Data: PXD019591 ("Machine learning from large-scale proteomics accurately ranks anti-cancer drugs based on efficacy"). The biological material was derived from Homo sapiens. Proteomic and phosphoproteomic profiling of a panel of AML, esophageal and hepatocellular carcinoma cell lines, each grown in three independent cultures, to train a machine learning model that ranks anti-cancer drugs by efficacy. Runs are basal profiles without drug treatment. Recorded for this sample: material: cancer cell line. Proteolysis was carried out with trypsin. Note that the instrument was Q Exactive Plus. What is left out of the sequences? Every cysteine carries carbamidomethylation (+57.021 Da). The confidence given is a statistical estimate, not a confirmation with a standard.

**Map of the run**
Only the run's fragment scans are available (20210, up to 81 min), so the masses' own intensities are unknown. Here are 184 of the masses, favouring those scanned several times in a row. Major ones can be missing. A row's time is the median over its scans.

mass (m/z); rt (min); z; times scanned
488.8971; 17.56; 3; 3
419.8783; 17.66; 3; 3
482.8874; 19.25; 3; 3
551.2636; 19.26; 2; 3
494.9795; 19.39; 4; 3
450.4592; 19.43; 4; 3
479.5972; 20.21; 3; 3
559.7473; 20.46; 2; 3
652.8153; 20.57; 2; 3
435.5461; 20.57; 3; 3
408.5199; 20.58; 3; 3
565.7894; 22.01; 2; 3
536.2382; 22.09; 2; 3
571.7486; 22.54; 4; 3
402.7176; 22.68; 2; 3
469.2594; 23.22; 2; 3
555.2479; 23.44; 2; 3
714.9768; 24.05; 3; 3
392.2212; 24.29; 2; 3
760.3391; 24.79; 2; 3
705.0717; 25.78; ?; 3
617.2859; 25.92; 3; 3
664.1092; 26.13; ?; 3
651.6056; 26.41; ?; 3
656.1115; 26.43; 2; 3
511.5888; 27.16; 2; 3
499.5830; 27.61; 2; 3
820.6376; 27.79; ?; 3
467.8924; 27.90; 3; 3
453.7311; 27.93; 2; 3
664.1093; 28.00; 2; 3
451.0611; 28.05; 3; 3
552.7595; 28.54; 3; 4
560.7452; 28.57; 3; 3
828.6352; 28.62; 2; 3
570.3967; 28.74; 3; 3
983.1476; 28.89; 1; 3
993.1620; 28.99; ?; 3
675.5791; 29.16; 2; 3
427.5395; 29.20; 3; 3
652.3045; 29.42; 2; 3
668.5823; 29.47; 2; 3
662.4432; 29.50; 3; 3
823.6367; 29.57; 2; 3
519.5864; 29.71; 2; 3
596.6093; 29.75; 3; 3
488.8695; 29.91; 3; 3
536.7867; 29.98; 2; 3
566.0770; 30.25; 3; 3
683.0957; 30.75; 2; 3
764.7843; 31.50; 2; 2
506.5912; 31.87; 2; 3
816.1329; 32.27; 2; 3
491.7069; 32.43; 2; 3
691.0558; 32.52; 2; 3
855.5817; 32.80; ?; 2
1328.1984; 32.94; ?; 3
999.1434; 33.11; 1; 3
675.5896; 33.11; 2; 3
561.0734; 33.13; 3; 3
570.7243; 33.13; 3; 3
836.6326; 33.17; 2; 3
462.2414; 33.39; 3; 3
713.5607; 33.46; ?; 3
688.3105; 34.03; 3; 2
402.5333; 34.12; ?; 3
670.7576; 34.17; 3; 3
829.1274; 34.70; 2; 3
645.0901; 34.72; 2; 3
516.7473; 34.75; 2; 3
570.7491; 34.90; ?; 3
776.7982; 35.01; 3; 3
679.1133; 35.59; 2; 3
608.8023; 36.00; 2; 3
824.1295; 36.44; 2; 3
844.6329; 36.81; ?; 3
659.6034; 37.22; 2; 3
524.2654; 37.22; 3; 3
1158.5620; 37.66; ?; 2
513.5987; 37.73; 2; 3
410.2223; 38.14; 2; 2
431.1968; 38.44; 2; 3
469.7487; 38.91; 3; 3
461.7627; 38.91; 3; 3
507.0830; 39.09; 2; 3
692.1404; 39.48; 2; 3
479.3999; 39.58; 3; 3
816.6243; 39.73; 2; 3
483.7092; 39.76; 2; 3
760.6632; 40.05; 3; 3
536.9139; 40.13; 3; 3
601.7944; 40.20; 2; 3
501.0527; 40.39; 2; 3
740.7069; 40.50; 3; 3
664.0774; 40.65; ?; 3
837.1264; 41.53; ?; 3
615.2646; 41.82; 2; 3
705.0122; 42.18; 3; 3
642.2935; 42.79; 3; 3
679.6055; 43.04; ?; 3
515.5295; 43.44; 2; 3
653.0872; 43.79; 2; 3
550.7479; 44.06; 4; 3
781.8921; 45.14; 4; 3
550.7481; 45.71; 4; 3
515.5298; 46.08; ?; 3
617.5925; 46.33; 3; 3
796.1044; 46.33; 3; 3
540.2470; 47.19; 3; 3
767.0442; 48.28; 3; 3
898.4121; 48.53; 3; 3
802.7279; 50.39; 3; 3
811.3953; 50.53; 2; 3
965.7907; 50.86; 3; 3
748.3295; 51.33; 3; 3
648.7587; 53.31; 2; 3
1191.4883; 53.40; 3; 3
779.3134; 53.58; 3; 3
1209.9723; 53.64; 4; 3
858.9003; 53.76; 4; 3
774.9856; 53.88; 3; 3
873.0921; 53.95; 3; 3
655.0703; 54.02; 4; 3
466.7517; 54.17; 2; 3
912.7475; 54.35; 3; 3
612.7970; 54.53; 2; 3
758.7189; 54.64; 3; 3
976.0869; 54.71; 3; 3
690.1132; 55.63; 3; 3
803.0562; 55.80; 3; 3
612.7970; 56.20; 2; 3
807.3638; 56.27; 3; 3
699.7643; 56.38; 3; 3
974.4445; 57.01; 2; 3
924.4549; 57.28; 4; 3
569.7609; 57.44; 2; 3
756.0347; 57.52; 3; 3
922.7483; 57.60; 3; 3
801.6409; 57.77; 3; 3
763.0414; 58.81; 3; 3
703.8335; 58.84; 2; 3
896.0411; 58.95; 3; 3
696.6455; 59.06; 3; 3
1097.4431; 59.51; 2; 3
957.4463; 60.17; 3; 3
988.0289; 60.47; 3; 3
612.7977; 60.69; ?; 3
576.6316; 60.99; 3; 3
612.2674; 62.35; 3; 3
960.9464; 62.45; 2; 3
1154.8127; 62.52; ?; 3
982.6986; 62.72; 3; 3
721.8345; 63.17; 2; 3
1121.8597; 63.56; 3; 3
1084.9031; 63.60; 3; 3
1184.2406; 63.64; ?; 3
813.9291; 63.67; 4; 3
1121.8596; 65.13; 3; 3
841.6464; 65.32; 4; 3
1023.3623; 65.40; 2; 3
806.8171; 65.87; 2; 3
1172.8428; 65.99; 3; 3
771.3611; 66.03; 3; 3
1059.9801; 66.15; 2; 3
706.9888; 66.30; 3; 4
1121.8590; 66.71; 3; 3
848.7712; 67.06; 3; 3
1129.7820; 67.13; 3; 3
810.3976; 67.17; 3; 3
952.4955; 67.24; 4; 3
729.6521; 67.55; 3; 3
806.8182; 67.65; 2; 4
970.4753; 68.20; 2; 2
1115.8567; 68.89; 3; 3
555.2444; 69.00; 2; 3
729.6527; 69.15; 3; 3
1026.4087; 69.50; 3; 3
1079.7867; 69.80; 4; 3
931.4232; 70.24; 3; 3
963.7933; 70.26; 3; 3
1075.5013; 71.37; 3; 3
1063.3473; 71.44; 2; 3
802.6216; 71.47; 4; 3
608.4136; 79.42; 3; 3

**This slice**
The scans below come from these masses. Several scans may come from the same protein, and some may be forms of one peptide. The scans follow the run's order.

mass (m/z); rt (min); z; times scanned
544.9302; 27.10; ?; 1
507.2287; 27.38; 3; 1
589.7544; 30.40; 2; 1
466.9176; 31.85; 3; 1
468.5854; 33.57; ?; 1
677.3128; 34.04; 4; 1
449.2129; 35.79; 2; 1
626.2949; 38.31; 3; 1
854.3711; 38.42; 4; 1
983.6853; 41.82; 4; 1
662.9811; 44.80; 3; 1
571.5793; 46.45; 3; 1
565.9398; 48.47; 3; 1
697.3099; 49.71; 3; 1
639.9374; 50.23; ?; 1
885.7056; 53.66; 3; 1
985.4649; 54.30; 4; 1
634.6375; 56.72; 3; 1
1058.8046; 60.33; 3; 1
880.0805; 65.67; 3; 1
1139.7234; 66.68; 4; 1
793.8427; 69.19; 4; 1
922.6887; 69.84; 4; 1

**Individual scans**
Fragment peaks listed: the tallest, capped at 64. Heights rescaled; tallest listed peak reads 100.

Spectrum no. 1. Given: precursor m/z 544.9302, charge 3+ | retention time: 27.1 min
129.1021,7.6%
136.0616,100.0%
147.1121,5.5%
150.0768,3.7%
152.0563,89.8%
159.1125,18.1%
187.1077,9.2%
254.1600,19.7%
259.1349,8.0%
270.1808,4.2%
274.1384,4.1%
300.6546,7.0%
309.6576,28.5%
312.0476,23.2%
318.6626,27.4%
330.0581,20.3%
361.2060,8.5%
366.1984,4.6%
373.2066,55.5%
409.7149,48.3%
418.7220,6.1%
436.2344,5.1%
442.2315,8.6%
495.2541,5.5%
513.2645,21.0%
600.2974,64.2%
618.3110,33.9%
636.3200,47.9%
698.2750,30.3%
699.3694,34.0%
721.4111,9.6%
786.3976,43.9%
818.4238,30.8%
Sequence: RPHGSTLSVSAS[Phospho]PEK - confident
Source protein: USP6 N-terminal-like protein (USP6NL, Q92738)
Peak annotations:
600.2974  y6-H3PO4
373.2066  y3
409.7149  b8-H2O 2+
636.3200  b6
786.3976  y8-H3PO4
699.3694  y7-H3PO4
618.3110  b6-H2O
818.4238  b8-H2O
698.2750  y6
309.6576  b6-H2O 2+
318.6626  b6 2+
513.2645  y5-H3PO4
254.1600  b2
187.1077  y3 2+
442.2315  y4-H3PO4
259.1349  b5-H2O 2+
129.1021  y1-H2O
300.6546  y6-H3PO4 2+
418.7220  b8 2+
147.1121  y1
366.1984  b7-H2O 2+
274.1384  internal SVS

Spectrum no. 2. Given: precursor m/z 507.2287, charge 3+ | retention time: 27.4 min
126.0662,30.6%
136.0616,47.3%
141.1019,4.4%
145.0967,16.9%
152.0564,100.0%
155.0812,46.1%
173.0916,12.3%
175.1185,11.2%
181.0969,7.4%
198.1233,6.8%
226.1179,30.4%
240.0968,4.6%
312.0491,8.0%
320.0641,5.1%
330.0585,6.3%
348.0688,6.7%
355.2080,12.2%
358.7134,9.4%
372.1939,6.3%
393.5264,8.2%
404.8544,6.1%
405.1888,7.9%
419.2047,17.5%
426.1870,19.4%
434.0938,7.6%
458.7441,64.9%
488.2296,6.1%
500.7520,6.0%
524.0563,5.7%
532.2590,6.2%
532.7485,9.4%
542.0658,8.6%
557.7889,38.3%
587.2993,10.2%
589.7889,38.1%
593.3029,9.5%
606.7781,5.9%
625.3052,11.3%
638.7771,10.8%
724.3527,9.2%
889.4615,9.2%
Sequence: not identified

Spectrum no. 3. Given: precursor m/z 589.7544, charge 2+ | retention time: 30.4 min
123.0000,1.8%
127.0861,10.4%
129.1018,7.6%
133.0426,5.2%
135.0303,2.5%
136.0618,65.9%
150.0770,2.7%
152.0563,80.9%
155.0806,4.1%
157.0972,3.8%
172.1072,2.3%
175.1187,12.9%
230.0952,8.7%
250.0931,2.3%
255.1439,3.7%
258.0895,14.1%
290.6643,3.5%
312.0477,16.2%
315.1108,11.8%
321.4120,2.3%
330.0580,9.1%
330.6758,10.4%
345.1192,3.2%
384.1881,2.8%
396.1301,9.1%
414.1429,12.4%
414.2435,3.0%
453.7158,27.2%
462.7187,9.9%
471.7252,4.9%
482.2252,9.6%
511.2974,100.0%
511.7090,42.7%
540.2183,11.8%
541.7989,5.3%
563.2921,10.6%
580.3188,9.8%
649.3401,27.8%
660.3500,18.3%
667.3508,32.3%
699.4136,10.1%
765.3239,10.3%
Sequence: VGPCSS[Phospho]PPAAR - confident
Source protein: Disks large homolog 5 (DLG5, Q8TDM6)
Peak annotations:
511.2974  y5
511.7090  y9 2+
667.3508  y7-H3PO4
175.1187  y1
540.2183  y10 2+
315.1108  internal GPC
765.3239  y7
462.7187  y9-H3PO4 2+
580.3188  y6-H3PO4
129.1018  a2
133.0426  imm. C(cam)
157.0972  b2
290.6643  y6-H3PO4 2+
345.1192  internal PCS
414.2435  y4

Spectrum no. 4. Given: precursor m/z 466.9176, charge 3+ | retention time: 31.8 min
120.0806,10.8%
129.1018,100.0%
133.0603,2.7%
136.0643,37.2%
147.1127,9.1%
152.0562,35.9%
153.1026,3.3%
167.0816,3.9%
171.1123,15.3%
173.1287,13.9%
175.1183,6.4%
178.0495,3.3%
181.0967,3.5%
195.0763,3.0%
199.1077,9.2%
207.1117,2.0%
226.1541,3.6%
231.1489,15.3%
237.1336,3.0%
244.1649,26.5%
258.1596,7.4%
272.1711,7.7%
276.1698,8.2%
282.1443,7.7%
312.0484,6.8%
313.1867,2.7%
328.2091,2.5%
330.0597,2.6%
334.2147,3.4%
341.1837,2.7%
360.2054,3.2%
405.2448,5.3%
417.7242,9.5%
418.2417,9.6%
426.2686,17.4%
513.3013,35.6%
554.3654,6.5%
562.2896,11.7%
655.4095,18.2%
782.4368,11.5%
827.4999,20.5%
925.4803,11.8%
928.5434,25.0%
Sequence: KFPTTATKIS[Phospho]PK - confident
Source protein: Protein phosphatase 1 regulatory subunit 12A (PPP1R12A, O14974)
Peak annotations:
129.1018  y1-H2O
513.3013  y10-H3PO4 2+
244.1649  y2
928.5434  y9-H3PO4
827.4999  y8-H3PO4
655.4095  y6-H3PO4
426.2686  y4-H3PO4
925.4803  y8
562.2896  y10 2+
120.0806  imm. F
147.1127  y1
276.1698  b2
258.1596  b2-H2O
554.3654  y5-H3PO4
226.1541  y2-H2O
313.1867  y3-H3PO4
328.2091  y6-H3PO4 2+

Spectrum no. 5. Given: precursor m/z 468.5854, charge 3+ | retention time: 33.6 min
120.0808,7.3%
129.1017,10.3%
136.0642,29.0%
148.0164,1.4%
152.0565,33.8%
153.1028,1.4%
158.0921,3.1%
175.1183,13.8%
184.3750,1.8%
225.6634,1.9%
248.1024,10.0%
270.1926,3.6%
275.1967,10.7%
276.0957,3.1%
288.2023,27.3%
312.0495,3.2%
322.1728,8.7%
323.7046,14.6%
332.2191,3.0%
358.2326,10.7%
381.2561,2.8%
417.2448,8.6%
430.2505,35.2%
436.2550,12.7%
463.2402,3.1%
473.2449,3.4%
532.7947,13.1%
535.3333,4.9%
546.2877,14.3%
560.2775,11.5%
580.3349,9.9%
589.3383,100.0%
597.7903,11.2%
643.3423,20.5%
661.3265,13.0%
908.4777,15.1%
Sequence: KLRPVS[Phospho]PEEIR - confident
Source protein: Protein spire homolog 1 (SPIRE1, Q08AE8)
Peak annotations:
589.3383  y10-H3PO4 2+
288.2023  y2
643.3423  y5
908.4777  y8-H3PO4
546.2877  y4
175.1183  y1
532.7947  y9-H3PO4 2+
322.1728  y5 2+
417.2448  y3
270.1926  y2-H2O
158.0921  y1-NH3
332.2191  b6-H3PO4 2+
381.2561  b3-NH3

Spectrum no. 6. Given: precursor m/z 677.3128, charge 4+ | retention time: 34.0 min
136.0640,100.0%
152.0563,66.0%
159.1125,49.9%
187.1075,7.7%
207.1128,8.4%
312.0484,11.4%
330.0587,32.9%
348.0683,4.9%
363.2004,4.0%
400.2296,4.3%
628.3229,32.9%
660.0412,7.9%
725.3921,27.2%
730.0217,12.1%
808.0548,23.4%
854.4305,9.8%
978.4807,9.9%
Sequence: SVYATMGDHENRS[Phospho]PVKEPVEQPR - tentative; alternatively SVY[Phospho]ATMGDHENRSPVKEPVEQPR - doubtful
Source protein: Msx2-interacting protein (SPEN, Q96T58), if the peptide is right
Peak annotations under the best match:
159.1125  a2
725.3921  y6
978.4807  y17-H3PO4 2+
854.4305  y7
187.1075  b2
400.2296  y3
363.2004  y6 2+

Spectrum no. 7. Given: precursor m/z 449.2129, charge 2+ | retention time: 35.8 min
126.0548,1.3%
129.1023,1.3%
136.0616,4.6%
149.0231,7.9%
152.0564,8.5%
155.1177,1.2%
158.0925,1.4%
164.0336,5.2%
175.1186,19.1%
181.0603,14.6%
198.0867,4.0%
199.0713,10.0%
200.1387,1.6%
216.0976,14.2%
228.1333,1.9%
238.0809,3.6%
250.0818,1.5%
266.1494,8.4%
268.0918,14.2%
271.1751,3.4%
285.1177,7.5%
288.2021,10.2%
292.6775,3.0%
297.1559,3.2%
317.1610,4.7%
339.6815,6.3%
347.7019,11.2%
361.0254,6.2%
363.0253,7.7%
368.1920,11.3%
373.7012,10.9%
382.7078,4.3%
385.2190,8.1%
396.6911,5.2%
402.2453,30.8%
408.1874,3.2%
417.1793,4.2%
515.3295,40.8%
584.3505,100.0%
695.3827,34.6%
Sequence: SQS[Phospho]LNIR - confident
Source protein: Phosphatidylinositol 4-phosphate 3-kinase C2 domain-containing subunit alpha (PIK3C2A, O00443)
Peak annotations:
584.3505  y5-H3PO4
515.3295  y4
402.2453  y3
175.1186  y1
216.0976  b2
288.2021  y2
199.0713  b2-NH3
385.2190  y3-NH3
285.1177  b3-H3PO4
396.6911  y6-H2O 2+
198.0867  b2-H2O
271.1751  y2-NH3
292.6775  y5-H3PO4 2+
228.1333  internal LN
200.1387  internal LN-CO
158.0925  y1-NH3

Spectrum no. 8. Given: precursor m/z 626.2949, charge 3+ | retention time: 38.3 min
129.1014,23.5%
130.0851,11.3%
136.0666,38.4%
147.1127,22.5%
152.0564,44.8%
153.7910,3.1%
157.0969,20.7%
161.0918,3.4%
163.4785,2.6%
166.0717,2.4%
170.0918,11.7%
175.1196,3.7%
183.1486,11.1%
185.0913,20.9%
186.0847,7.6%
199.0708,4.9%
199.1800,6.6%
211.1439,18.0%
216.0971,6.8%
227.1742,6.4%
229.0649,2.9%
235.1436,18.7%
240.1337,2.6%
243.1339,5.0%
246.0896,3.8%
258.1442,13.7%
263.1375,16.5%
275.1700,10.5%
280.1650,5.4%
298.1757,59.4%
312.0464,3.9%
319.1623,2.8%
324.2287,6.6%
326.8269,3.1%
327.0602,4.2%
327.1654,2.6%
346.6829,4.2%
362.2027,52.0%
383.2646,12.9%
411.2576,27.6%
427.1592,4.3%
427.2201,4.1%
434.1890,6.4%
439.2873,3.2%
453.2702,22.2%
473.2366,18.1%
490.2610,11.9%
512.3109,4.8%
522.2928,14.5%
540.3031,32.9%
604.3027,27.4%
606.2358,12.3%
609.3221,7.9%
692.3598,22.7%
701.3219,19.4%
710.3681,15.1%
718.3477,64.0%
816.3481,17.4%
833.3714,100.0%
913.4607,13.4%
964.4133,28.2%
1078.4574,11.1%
Sequence: SPLIESTANMDNNQSQK - confident
Source protein: Protein phosphatase 1 regulatory subunit 12A (PPP1R12A, O14974)
Peak annotations:
833.3714  y7
718.3477  y6
298.1757  b3
362.2027  y3
540.3031  b5
964.4133  y8
411.2576  b4
604.3027  y5
129.1014  y1-H2O
147.1127  y1
453.2702  internal PLIE
185.0913  b2
157.0969  a2
701.3219  y6-NH3
473.2366  y4-NH3
211.1439  internal PL
816.3481  y7-NH3
710.3681  b7-H2O
522.2928  b5-H2O
258.1442  y2-NH3
913.4607  b9
383.2646  a4
490.2610  y4
130.0851  y1-NH3
183.1486  internal PL-CO
1078.4574  y9
275.1700  y2
609.3221  b6-H2O
216.0971  internal QS
199.1800  internal LI-CO
324.2287  internal PLI
227.1742  internal LI
280.1650  b3-H2O
243.1339  internal IE
512.3109  a5
246.0896  internal NM

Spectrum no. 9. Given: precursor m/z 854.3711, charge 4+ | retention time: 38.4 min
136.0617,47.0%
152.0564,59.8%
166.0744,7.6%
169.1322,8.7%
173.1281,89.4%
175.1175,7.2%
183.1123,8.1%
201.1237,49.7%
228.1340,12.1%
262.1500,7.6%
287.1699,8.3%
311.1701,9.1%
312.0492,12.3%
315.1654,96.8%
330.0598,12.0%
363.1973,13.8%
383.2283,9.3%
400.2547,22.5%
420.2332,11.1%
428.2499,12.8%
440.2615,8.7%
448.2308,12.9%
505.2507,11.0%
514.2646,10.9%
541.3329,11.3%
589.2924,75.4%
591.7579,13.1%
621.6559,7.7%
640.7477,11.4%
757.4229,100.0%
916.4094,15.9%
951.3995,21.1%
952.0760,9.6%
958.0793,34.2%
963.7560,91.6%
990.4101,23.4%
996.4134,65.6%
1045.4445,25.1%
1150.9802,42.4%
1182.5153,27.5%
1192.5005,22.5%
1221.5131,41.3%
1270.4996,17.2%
Sequence: SLNIPVNHGPQEESCGSSQLHENSGS[Phospho]PETSR - leaning; alternatively SLNIPVNHGPQEESCGSSQLHENS[Phospho]GSPETSR - doubtful
Source protein: Receptor-interacting serine/threonine-protein kinase 2 (RIPK2, O43353)
Peak annotations under the best match:
315.1654  b3
173.1281  a2
589.2924  y5
996.4134  y27 3+
201.1237  b2
1221.5131  y23-H3PO4 2+
1182.5153  y11-H3PO4
1045.4445  y10-H3PO4
400.2547  a4
951.3995  y18-H3PO4 2+
1270.4996  y23 2+
916.4094  y9-H3PO4
363.1973  y3
591.7579  y11-H3PO4 2+
448.2308  internal PVNH
428.2499  b4
228.1340  internal LN
640.7477  y11 2+
505.2507  internal PVNHG
311.1701  internal PVN
287.1699  a3
183.1123  b2-H2O
262.1500  y2
175.1175  y1

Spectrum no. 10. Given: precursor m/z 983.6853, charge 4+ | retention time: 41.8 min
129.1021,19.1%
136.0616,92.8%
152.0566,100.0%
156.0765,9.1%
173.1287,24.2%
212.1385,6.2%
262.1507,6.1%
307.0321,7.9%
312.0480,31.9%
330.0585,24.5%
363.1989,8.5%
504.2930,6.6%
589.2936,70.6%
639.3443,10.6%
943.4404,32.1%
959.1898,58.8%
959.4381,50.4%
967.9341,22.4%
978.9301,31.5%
Sequence: KM[Oxidation]ELSLNIPVNHGPQEESCGSSQLHENSGS[Phospho]PETSR - tentative; alternatively KM[Oxidation]ELSLNIPVNHGPQEESCGSSQLHENS[Phospho]GSPETSR - doubtful; alternatively KM[Oxidation]ELS[Phospho]LNIPVNHGPQEESCGSSQLHENSGSPETSR - doubtful
Source protein: Receptor-interacting serine/threonine-protein kinase 2 (RIPK2, O43353), if the peptide is right
Peak annotations under the best match:
589.2936  y5
959.1898  precursor-H3PO4 4+
959.4381  precursor-H3PO4 4+ M+1
363.1989  y3
212.1385  b2-CH4SO
262.1507  y2

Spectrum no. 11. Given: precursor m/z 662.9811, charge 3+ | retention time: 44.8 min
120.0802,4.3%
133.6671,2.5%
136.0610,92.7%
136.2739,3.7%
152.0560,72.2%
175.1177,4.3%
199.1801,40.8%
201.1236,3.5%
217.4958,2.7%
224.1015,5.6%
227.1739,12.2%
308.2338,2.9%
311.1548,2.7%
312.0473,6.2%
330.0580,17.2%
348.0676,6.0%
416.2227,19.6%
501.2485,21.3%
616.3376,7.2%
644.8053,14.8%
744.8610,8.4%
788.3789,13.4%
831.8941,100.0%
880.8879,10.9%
Sequence: LLSSSLTADCSLRS[Phospho]PSGR - leaning; alternatively LLSSSLTADCS[Phospho]LRSPSGR - doubtful
Source protein: N-alpha-acetyltransferase 30 (NAA30, Q147X3)
Peak annotations under the best match:
831.8941  y16-H3PO4 2+
199.1801  a2
501.2485  y9-H3PO4 2+
416.2227  y4
644.8053  y12-H3PO4 2+
788.3789  y15-H3PO4 2+
227.1739  b2
880.8879  y16 2+
744.8610  y14-H3PO4 2+
175.1177  y1
201.1236  internal LS

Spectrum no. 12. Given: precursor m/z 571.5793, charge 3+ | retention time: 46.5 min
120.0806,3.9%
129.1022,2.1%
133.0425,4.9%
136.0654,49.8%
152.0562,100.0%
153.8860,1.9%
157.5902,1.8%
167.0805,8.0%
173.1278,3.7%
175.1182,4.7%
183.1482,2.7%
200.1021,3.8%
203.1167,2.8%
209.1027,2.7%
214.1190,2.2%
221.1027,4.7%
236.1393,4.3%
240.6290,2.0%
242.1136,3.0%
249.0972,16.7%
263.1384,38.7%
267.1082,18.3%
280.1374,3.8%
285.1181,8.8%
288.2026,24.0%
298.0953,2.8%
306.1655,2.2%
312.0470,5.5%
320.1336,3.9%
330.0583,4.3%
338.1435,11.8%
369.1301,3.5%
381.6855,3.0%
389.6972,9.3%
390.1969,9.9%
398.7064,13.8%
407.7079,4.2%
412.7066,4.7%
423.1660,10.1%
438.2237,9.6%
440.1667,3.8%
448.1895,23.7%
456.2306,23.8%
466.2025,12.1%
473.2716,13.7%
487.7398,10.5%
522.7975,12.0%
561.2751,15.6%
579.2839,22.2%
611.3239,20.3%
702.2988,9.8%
Sequence: EHAQLPS[Phospho]PAAAHCPF - confident
Source protein: Tyrosine-protein phosphatase non-receptor type 21 (PTPN21, Q16825)
Peak annotations:
263.1384  y2
448.1895  b4-H2O
579.2839  b5
267.1082  b2
249.0972  b2-H2O
561.2751  b5-H2O
466.2025  b4
338.1435  b3
423.1660  y3
702.2988  y6
133.0425  imm. C(cam)
320.1336  b3-H2O
120.0806  imm. F
440.1667  internal AAHC
280.1374  internal AAH
369.1301  internal AHC
214.1190  internal AAA

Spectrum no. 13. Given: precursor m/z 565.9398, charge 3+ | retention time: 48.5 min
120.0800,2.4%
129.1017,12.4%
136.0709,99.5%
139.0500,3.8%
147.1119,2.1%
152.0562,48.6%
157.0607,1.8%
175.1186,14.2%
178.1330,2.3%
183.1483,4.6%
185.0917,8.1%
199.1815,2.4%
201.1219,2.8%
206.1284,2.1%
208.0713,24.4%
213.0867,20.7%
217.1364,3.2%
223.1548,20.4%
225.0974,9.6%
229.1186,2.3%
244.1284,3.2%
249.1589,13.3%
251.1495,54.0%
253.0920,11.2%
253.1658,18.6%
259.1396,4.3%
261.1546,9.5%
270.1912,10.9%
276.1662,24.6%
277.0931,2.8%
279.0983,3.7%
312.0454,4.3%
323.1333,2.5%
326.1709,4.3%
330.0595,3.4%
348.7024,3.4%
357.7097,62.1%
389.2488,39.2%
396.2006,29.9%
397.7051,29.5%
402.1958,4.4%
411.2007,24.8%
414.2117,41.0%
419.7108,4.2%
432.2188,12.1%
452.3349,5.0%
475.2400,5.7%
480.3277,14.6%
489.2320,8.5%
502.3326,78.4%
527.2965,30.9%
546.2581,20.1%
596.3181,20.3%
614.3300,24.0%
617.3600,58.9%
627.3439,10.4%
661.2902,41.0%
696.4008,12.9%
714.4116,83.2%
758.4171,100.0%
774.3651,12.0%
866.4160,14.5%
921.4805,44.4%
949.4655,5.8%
Sequence: HLYISS[Phospho]SNPDLITR - tentative; alternatively HLYISSS[Phospho]NPDLITR - tentative
Source protein: Tyrosine-protein phosphatase non-receptor type 21 (PTPN21, Q16825)
Peak annotations under the best match:
714.4116  y6
502.3326  y4
357.7097  y6 2+
617.3600  y5
251.1495  b2
414.2117  b3
389.2488  y3
527.2965  b4
396.2006  b3-H2O
276.1662  y2
614.3300  b5
213.0867  internal PD
223.1548  a2
596.3181  b5-H2O
175.1186  y1
696.4008  y6-H2O
185.0917  internal PD-CO
326.1709  internal PDL
259.1396  y2-NH3
348.7024  y6-H2O 2+
201.1219  internal IS
229.1186  internal DL

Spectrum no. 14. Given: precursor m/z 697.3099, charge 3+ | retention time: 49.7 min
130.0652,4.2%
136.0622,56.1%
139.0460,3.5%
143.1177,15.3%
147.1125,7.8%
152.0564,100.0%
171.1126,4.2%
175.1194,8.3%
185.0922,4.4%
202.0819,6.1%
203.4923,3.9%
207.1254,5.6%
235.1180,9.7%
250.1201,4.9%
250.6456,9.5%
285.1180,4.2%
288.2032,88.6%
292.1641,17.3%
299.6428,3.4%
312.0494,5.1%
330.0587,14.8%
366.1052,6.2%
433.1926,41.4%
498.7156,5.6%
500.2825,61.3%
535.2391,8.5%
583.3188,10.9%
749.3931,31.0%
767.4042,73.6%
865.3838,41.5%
Sequence: GLPHWNSQSSMPST[Phospho]PDLR - fairly confident
Source protein: FERM domain-containing protein 4A (FRMD4A, Q9P2Q2)
Peak annotations:
288.2032  y2
767.4042  y7-H3PO4
500.2825  y4
865.3838  y7
433.1926  y7 2+
292.1641  y5-H3PO4 2+
143.1177  a2
583.3188  y5-H3PO4
235.1180  internal PH
250.6456  y4 2+
535.2391  internal PHWN
175.1194  y1
366.1052  internal PST[Phospho]
202.0819  internal NS
498.7156  y8 2+
207.1254  internal PH-CO
185.0922  internal PS
171.1126  b2

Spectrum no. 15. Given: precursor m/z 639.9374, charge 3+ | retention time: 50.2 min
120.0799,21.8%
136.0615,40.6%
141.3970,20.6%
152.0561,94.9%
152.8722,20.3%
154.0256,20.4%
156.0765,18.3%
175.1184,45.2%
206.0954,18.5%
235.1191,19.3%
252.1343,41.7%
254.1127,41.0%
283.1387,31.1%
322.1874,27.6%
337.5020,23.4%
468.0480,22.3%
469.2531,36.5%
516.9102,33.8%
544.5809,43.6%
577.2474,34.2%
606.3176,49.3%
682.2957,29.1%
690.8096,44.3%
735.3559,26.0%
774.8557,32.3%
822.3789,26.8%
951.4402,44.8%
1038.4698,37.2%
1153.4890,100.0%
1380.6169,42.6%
Sequence: STT[Phospho]PANLDSESEHFFR - tentative; alternatively S[Phospho]TTPANLDSESEHFFR - doubtful; alternatively ST[Phospho]TPANLDSESEHFFR - doubtful
Source protein: Serine-protein kinase ATM (ATM, Q13315)
Peak annotations under the best match:
1153.4890  y9
606.3176  y4
175.1184  y1
951.4402  y7
690.8096  y11 2+
1380.6169  y11
1038.4698  y8
469.2531  y3
577.2474  y9 2+
516.9102  y13 3+
774.8557  y13 2+
283.1387  internal PAN
682.2957  y11-NH3 2+
322.1874  y2
822.3789  y6
735.3559  y5
120.0799  imm. F

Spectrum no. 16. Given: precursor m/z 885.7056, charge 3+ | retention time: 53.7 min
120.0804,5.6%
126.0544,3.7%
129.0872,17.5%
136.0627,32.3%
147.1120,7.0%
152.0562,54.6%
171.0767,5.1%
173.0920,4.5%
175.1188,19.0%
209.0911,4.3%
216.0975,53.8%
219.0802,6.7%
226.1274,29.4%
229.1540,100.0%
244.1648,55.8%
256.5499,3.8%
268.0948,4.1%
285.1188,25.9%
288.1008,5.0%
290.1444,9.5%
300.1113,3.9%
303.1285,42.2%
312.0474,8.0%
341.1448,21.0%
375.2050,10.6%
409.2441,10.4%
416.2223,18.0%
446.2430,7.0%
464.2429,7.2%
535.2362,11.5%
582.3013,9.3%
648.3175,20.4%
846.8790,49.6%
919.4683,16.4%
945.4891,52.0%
Sequence: TNSMSSSGLGS[Phospho]PNRSS[Phospho]PSIICMPK - tentative; alternatively TNSMSSSGLGS[Phospho]PNRS[Phospho]SPSIICMPK - doubtful; alternatively TNSMSSSGLGSPNRS[Phospho]S[Phospho]PSIICMPK - doubtful
Source protein: CCR4-NOT transcription complex subunit 2 (CNOT2, Q9NZN8)
Peak annotations under the best match:
244.1648  y2
216.0975  b2
945.4891  y8
846.8790  y15-H3PO4 2+
303.1285  b3
285.1188  b3-H2O
648.3175  y5
535.2362  y4
375.2050  y3
464.2429  y8-H2O 2+
147.1120  y1
219.0802  internal SM

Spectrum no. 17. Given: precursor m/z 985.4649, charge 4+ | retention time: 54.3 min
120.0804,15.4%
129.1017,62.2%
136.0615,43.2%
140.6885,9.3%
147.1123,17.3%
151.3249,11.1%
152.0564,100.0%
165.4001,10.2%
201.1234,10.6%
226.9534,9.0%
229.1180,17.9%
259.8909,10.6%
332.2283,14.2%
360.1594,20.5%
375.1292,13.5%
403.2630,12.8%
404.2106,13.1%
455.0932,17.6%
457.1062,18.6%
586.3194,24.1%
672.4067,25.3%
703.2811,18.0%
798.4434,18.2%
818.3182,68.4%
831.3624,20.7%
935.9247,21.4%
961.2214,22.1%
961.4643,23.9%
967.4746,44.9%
Sequence: KEGITGPPADSSKPIGPDDAIDALSSDFTCGS[Phospho]PTAAGKK - tentative
Source protein: Calpastatin (CAST, P20810), if the peptide is right
Peak annotations:
129.1017  y1-H2O
967.4746  b20 2+
672.4067  y7
586.3194  b6
798.4434  y9-H3PO4
147.1123  y1
120.0804  imm. F
332.2283  y3
403.2630  y4

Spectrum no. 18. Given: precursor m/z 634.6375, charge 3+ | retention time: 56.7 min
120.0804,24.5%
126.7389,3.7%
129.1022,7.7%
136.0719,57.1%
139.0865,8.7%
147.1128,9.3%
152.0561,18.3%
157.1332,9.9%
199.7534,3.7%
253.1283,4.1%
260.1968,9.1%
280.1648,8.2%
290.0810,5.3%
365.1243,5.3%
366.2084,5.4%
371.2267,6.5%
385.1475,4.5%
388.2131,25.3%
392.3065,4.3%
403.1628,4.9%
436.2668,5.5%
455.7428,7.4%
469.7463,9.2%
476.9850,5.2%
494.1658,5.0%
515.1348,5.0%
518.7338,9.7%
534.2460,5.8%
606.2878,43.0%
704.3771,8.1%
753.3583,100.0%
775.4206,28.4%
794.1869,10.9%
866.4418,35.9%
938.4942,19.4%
Sequence: S[Phospho]PLRPQNYLFGCELK - confident
Source protein: Nucleophosmin (NPM1, P06748)
Peak annotations:
753.3583  y6
606.2878  y5
866.4418  y7
775.4206  b7-H3PO4
388.2131  b7-H3PO4 2+
120.0804  imm. F
518.7338  b8 2+
147.1128  y1
469.7463  b8-H3PO4 2+
260.1968  y2
280.1648  b3-H3PO4
129.1022  y1-H2O
371.2267  y3-H2O
534.2460  b4
436.2668  b4-H3PO4
290.0810  internal CE
403.1628  internal CEL

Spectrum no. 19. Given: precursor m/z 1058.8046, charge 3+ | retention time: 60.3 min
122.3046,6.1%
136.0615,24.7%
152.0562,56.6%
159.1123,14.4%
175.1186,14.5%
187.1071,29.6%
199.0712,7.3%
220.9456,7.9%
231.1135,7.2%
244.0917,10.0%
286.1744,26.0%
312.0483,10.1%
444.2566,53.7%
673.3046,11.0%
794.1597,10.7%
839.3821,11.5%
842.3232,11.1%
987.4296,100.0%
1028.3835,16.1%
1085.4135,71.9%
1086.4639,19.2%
Sequence: SVVSTGSLQCEDLADDTVLVGGEACS[Phospho]PTAR - fairly confident
Source protein: TBC1 domain family member 9B (TBC1D9B, Q66K14)
Peak annotations:
987.4296  y10-H3PO4
1085.4135  y10
444.2566  y4
187.1071  b2
286.1744  b3
1028.3835  y9
175.1186  y1
159.1123  a2
842.3232  y7
673.3046  y6-H3PO4
244.0917  internal GGE

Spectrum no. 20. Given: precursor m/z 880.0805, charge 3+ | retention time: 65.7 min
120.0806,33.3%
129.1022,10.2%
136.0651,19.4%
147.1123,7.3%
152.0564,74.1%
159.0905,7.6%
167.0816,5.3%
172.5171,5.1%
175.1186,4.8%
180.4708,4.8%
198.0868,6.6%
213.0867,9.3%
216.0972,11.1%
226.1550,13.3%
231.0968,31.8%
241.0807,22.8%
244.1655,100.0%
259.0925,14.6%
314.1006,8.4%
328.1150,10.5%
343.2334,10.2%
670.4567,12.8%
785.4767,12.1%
Sequence: EESQDTLTHSS[Phospho]PSFNLDTLLVPK - tentative; alternatively EESQDTLTHSSPS[Phospho]FNLDTLLVPK - doubtful; alternatively EESQDTLTHS[Phospho]SPSFNLDTLLVPK - doubtful; alternatively EES[Phospho]QDTLTHSSPSFNLDTLLVPK - doubtful
Source protein: C-myc promoter-binding protein (DENND4A, Q7Z401), if the peptide is right
Peak annotations under the best match:
244.1655  y2
120.0806  imm. F
231.0968  a2
241.0807  b2-H2O
259.0925  b2
226.1550  y2-H2O
785.4767  y7
216.0972  internal SQ
328.1150  b3-H2O
129.1022  y1-H2O
343.2334  y3
147.1123  y1
198.0868  internal SQ-H2O

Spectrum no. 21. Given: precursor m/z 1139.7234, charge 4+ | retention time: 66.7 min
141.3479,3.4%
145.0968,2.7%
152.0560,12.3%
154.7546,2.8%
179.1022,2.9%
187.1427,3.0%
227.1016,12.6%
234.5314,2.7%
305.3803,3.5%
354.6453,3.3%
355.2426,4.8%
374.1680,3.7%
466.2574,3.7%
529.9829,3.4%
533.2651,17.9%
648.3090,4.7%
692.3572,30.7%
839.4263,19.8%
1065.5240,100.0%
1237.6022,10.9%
Sequence: DDPPTHS[Phospho]QPDSDDEAEEIQWSDDENTATLTAPEFPEFATK - doubtful; alternatively DDPPTHSQPDS[Phospho]DDEAEEIQWSDDENTATLTAPEFPEFATK - doubtful; alternatively DDPPTHSQPDSDDEAEEIQWS[Phospho]DDENTATLTAPEFPEFATK - doubtful; alternatively DDPPT[Phospho]HSQPDSDDEAEEIQWSDDENTATLTAPEFPEFATK - doubtful
Source protein: Translation initiation factor eIF2 assembly protein (CDC123, O75794), if the peptide is right
Peak annotations under the best match:
1065.5240  y9
692.3572  y6
839.4263  y7
533.2651  y9 2+
227.1016  internal PE
1237.6022  y11
466.2574  y4
374.1680  internal PEF

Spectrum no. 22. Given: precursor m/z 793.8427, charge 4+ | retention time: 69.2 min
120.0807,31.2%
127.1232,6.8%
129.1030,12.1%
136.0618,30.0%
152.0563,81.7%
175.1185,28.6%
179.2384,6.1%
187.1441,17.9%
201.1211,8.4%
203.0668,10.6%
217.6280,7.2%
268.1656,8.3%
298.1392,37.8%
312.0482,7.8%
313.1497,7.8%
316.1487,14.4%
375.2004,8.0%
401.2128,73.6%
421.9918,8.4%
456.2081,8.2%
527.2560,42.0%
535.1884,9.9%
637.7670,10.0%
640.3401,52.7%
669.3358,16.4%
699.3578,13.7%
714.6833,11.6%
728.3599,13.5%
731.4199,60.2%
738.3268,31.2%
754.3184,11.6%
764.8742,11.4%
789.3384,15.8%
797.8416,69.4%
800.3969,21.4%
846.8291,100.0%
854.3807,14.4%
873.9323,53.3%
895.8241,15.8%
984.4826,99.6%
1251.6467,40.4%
Sequence: DSLLDGHFVLATLSDTDSHS[Phospho]QDLGS[Phospho]PER - tentative; alternatively DSLLDGHFVLATLSDTDS[Phospho]HSQDLGS[Phospho]PER - doubtful; alternatively DSLLDGHFVLATLS[Phospho]DTDSHSQDLGS[Phospho]PER - doubtful; alternatively DSLLDGHFVLATLSDT[Phospho]DSHSQDLGS[Phospho]PER - doubtful
Source protein: Cell cycle checkpoint control protein RAD9A (RAD9A, Q99638)
Peak annotations under the best match:
846.8291  y15-H3PO4 2+
984.4826  b9
401.2128  y3
640.3401  y6-H3PO4
527.2560  y5-H3PO4
1251.6467  b12-H2O
298.1392  b3-H2O
120.0807  imm. F
738.3268  y6
175.1185  y1
895.8241  y15 2+
789.3384  precursor-H2O 4+
316.1487  b3
203.0668  b2
637.7670  y11-H3PO4 2+

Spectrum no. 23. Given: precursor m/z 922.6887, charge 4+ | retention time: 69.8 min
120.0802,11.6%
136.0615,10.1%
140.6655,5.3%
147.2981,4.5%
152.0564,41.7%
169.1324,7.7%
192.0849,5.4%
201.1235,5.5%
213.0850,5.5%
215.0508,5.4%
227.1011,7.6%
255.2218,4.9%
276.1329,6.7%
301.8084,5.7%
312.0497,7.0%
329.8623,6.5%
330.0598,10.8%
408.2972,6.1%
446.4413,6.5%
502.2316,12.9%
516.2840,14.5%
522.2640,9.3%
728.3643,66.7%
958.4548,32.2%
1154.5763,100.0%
Sequence: SLPVHTS[Phospho]PQNMLMFQQPEFQLPVTEPDINNR - tentative; alternatively SLPVHT[Phospho]SPQNMLMFQQPEFQLPVTEPDINNR - doubtful
Source protein: Protein Smaug homolog 1 (SAMD4A, Q9UPU9), if the peptide is right
Peak annotations under the best match:
1154.5763  y10
728.3643  y6
958.4548  y8
516.2840  y4
120.0802  imm. F
522.2640  b10-H3PO4 2+
227.1011  internal PE
276.1329  internal FQ
201.1235  b2
213.0850  internal PD

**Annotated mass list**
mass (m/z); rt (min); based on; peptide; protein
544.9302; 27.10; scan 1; RPHGSTLSVSAS[Phospho]PEK; USP6NL
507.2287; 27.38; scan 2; no label; -
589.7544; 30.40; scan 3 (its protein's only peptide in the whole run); VGPCSS[Phospho]PPAAR; DLG5 (rests on one peptide)
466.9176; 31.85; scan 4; KFPTTATKIS[Phospho]PK; PPP1R12A
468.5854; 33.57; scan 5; KLRPVS[Phospho]PEEIR; SPIRE1
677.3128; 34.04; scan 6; SVYATMGDHENRS[Phospho]PVKEPVEQPR (uncertain); SPEN, if the peptide is right
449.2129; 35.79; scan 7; SQS[Phospho]LNIR; PIK3C2A
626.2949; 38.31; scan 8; SPLIESTANMDNNQSQK; PPP1R12A
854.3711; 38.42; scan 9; SLNIPVNHGPQEESCGSSQLHENSGS[Phospho]PETSR (site uncertain); RIPK2
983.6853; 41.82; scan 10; KM[Oxidation]ELSLNIPVNHGPQEESCGSSQLHENSGS[Phospho]PETSR (only a guess); RIPK2, if the peptide is right
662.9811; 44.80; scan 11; LLSSSLTADCSLRS[Phospho]PSGR (site uncertain); NAA30
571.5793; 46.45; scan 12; EHAQLPS[Phospho]PAAAHCPF; PTPN21
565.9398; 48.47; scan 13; HLYISS[Phospho]SNPDLITR (site uncertain); PTPN21
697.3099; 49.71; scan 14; GLPHWNSQSSMPST[Phospho]PDLR; FRMD4A
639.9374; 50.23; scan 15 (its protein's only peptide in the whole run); STT[Phospho]PANLDSESEHFFR (site uncertain); ATM (rests on one peptide)
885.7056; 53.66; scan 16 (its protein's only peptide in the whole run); TNSMSSSGLGS[Phospho]PNRSS[Phospho]PSIICMPK (site uncertain); CNOT2 (rests on one peptide)
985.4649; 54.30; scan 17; KEGITGPPADSSKPIGPDDAIDALSSDFTCGS[Phospho]PTAAGKK (uncertain); CAST, if the peptide is right
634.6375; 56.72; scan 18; S[Phospho]PLRPQNYLFGCELK; NPM1
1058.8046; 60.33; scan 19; SVVSTGSLQCEDLADDTVLVGGEACS[Phospho]PTAR; TBC1D9B
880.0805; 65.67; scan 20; EESQDTLTHSS[Phospho]PSFNLDTLLVPK (only a guess); DENND4A, if the peptide is right
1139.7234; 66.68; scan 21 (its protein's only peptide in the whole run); DDPPTHS[Phospho]QPDSDDEAEEIQWSDDENTATLTAPEFPEFATK (only a guess); CDC123, if the peptide is right (rests on one peptide)
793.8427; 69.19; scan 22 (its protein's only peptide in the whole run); DSLLDGHFVLATLSDTDSHS[Phospho]QDLGS[Phospho]PER (site uncertain); RAD9A (rests on one peptide)
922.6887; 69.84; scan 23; SLPVHTS[Phospho]PQNMLMFQQPEFQLPVTEPDINNR (only a guess); SAMD4A, if the peptide is right

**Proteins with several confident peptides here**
- Scans 4 and 8: 2 peptides of Protein phosphatase 1 regulatory subunit 12A (PPP1R12A, O14974). These scans cover residues 299-315 and 413-424 of its 1030 residues.
- Scans 12 and 13: 2 peptides of Tyrosine-protein phosphatase non-receptor type 21 (PTPN21, Q16825). These scans cover residues 498-512 and 584-597 of its 1174 residues.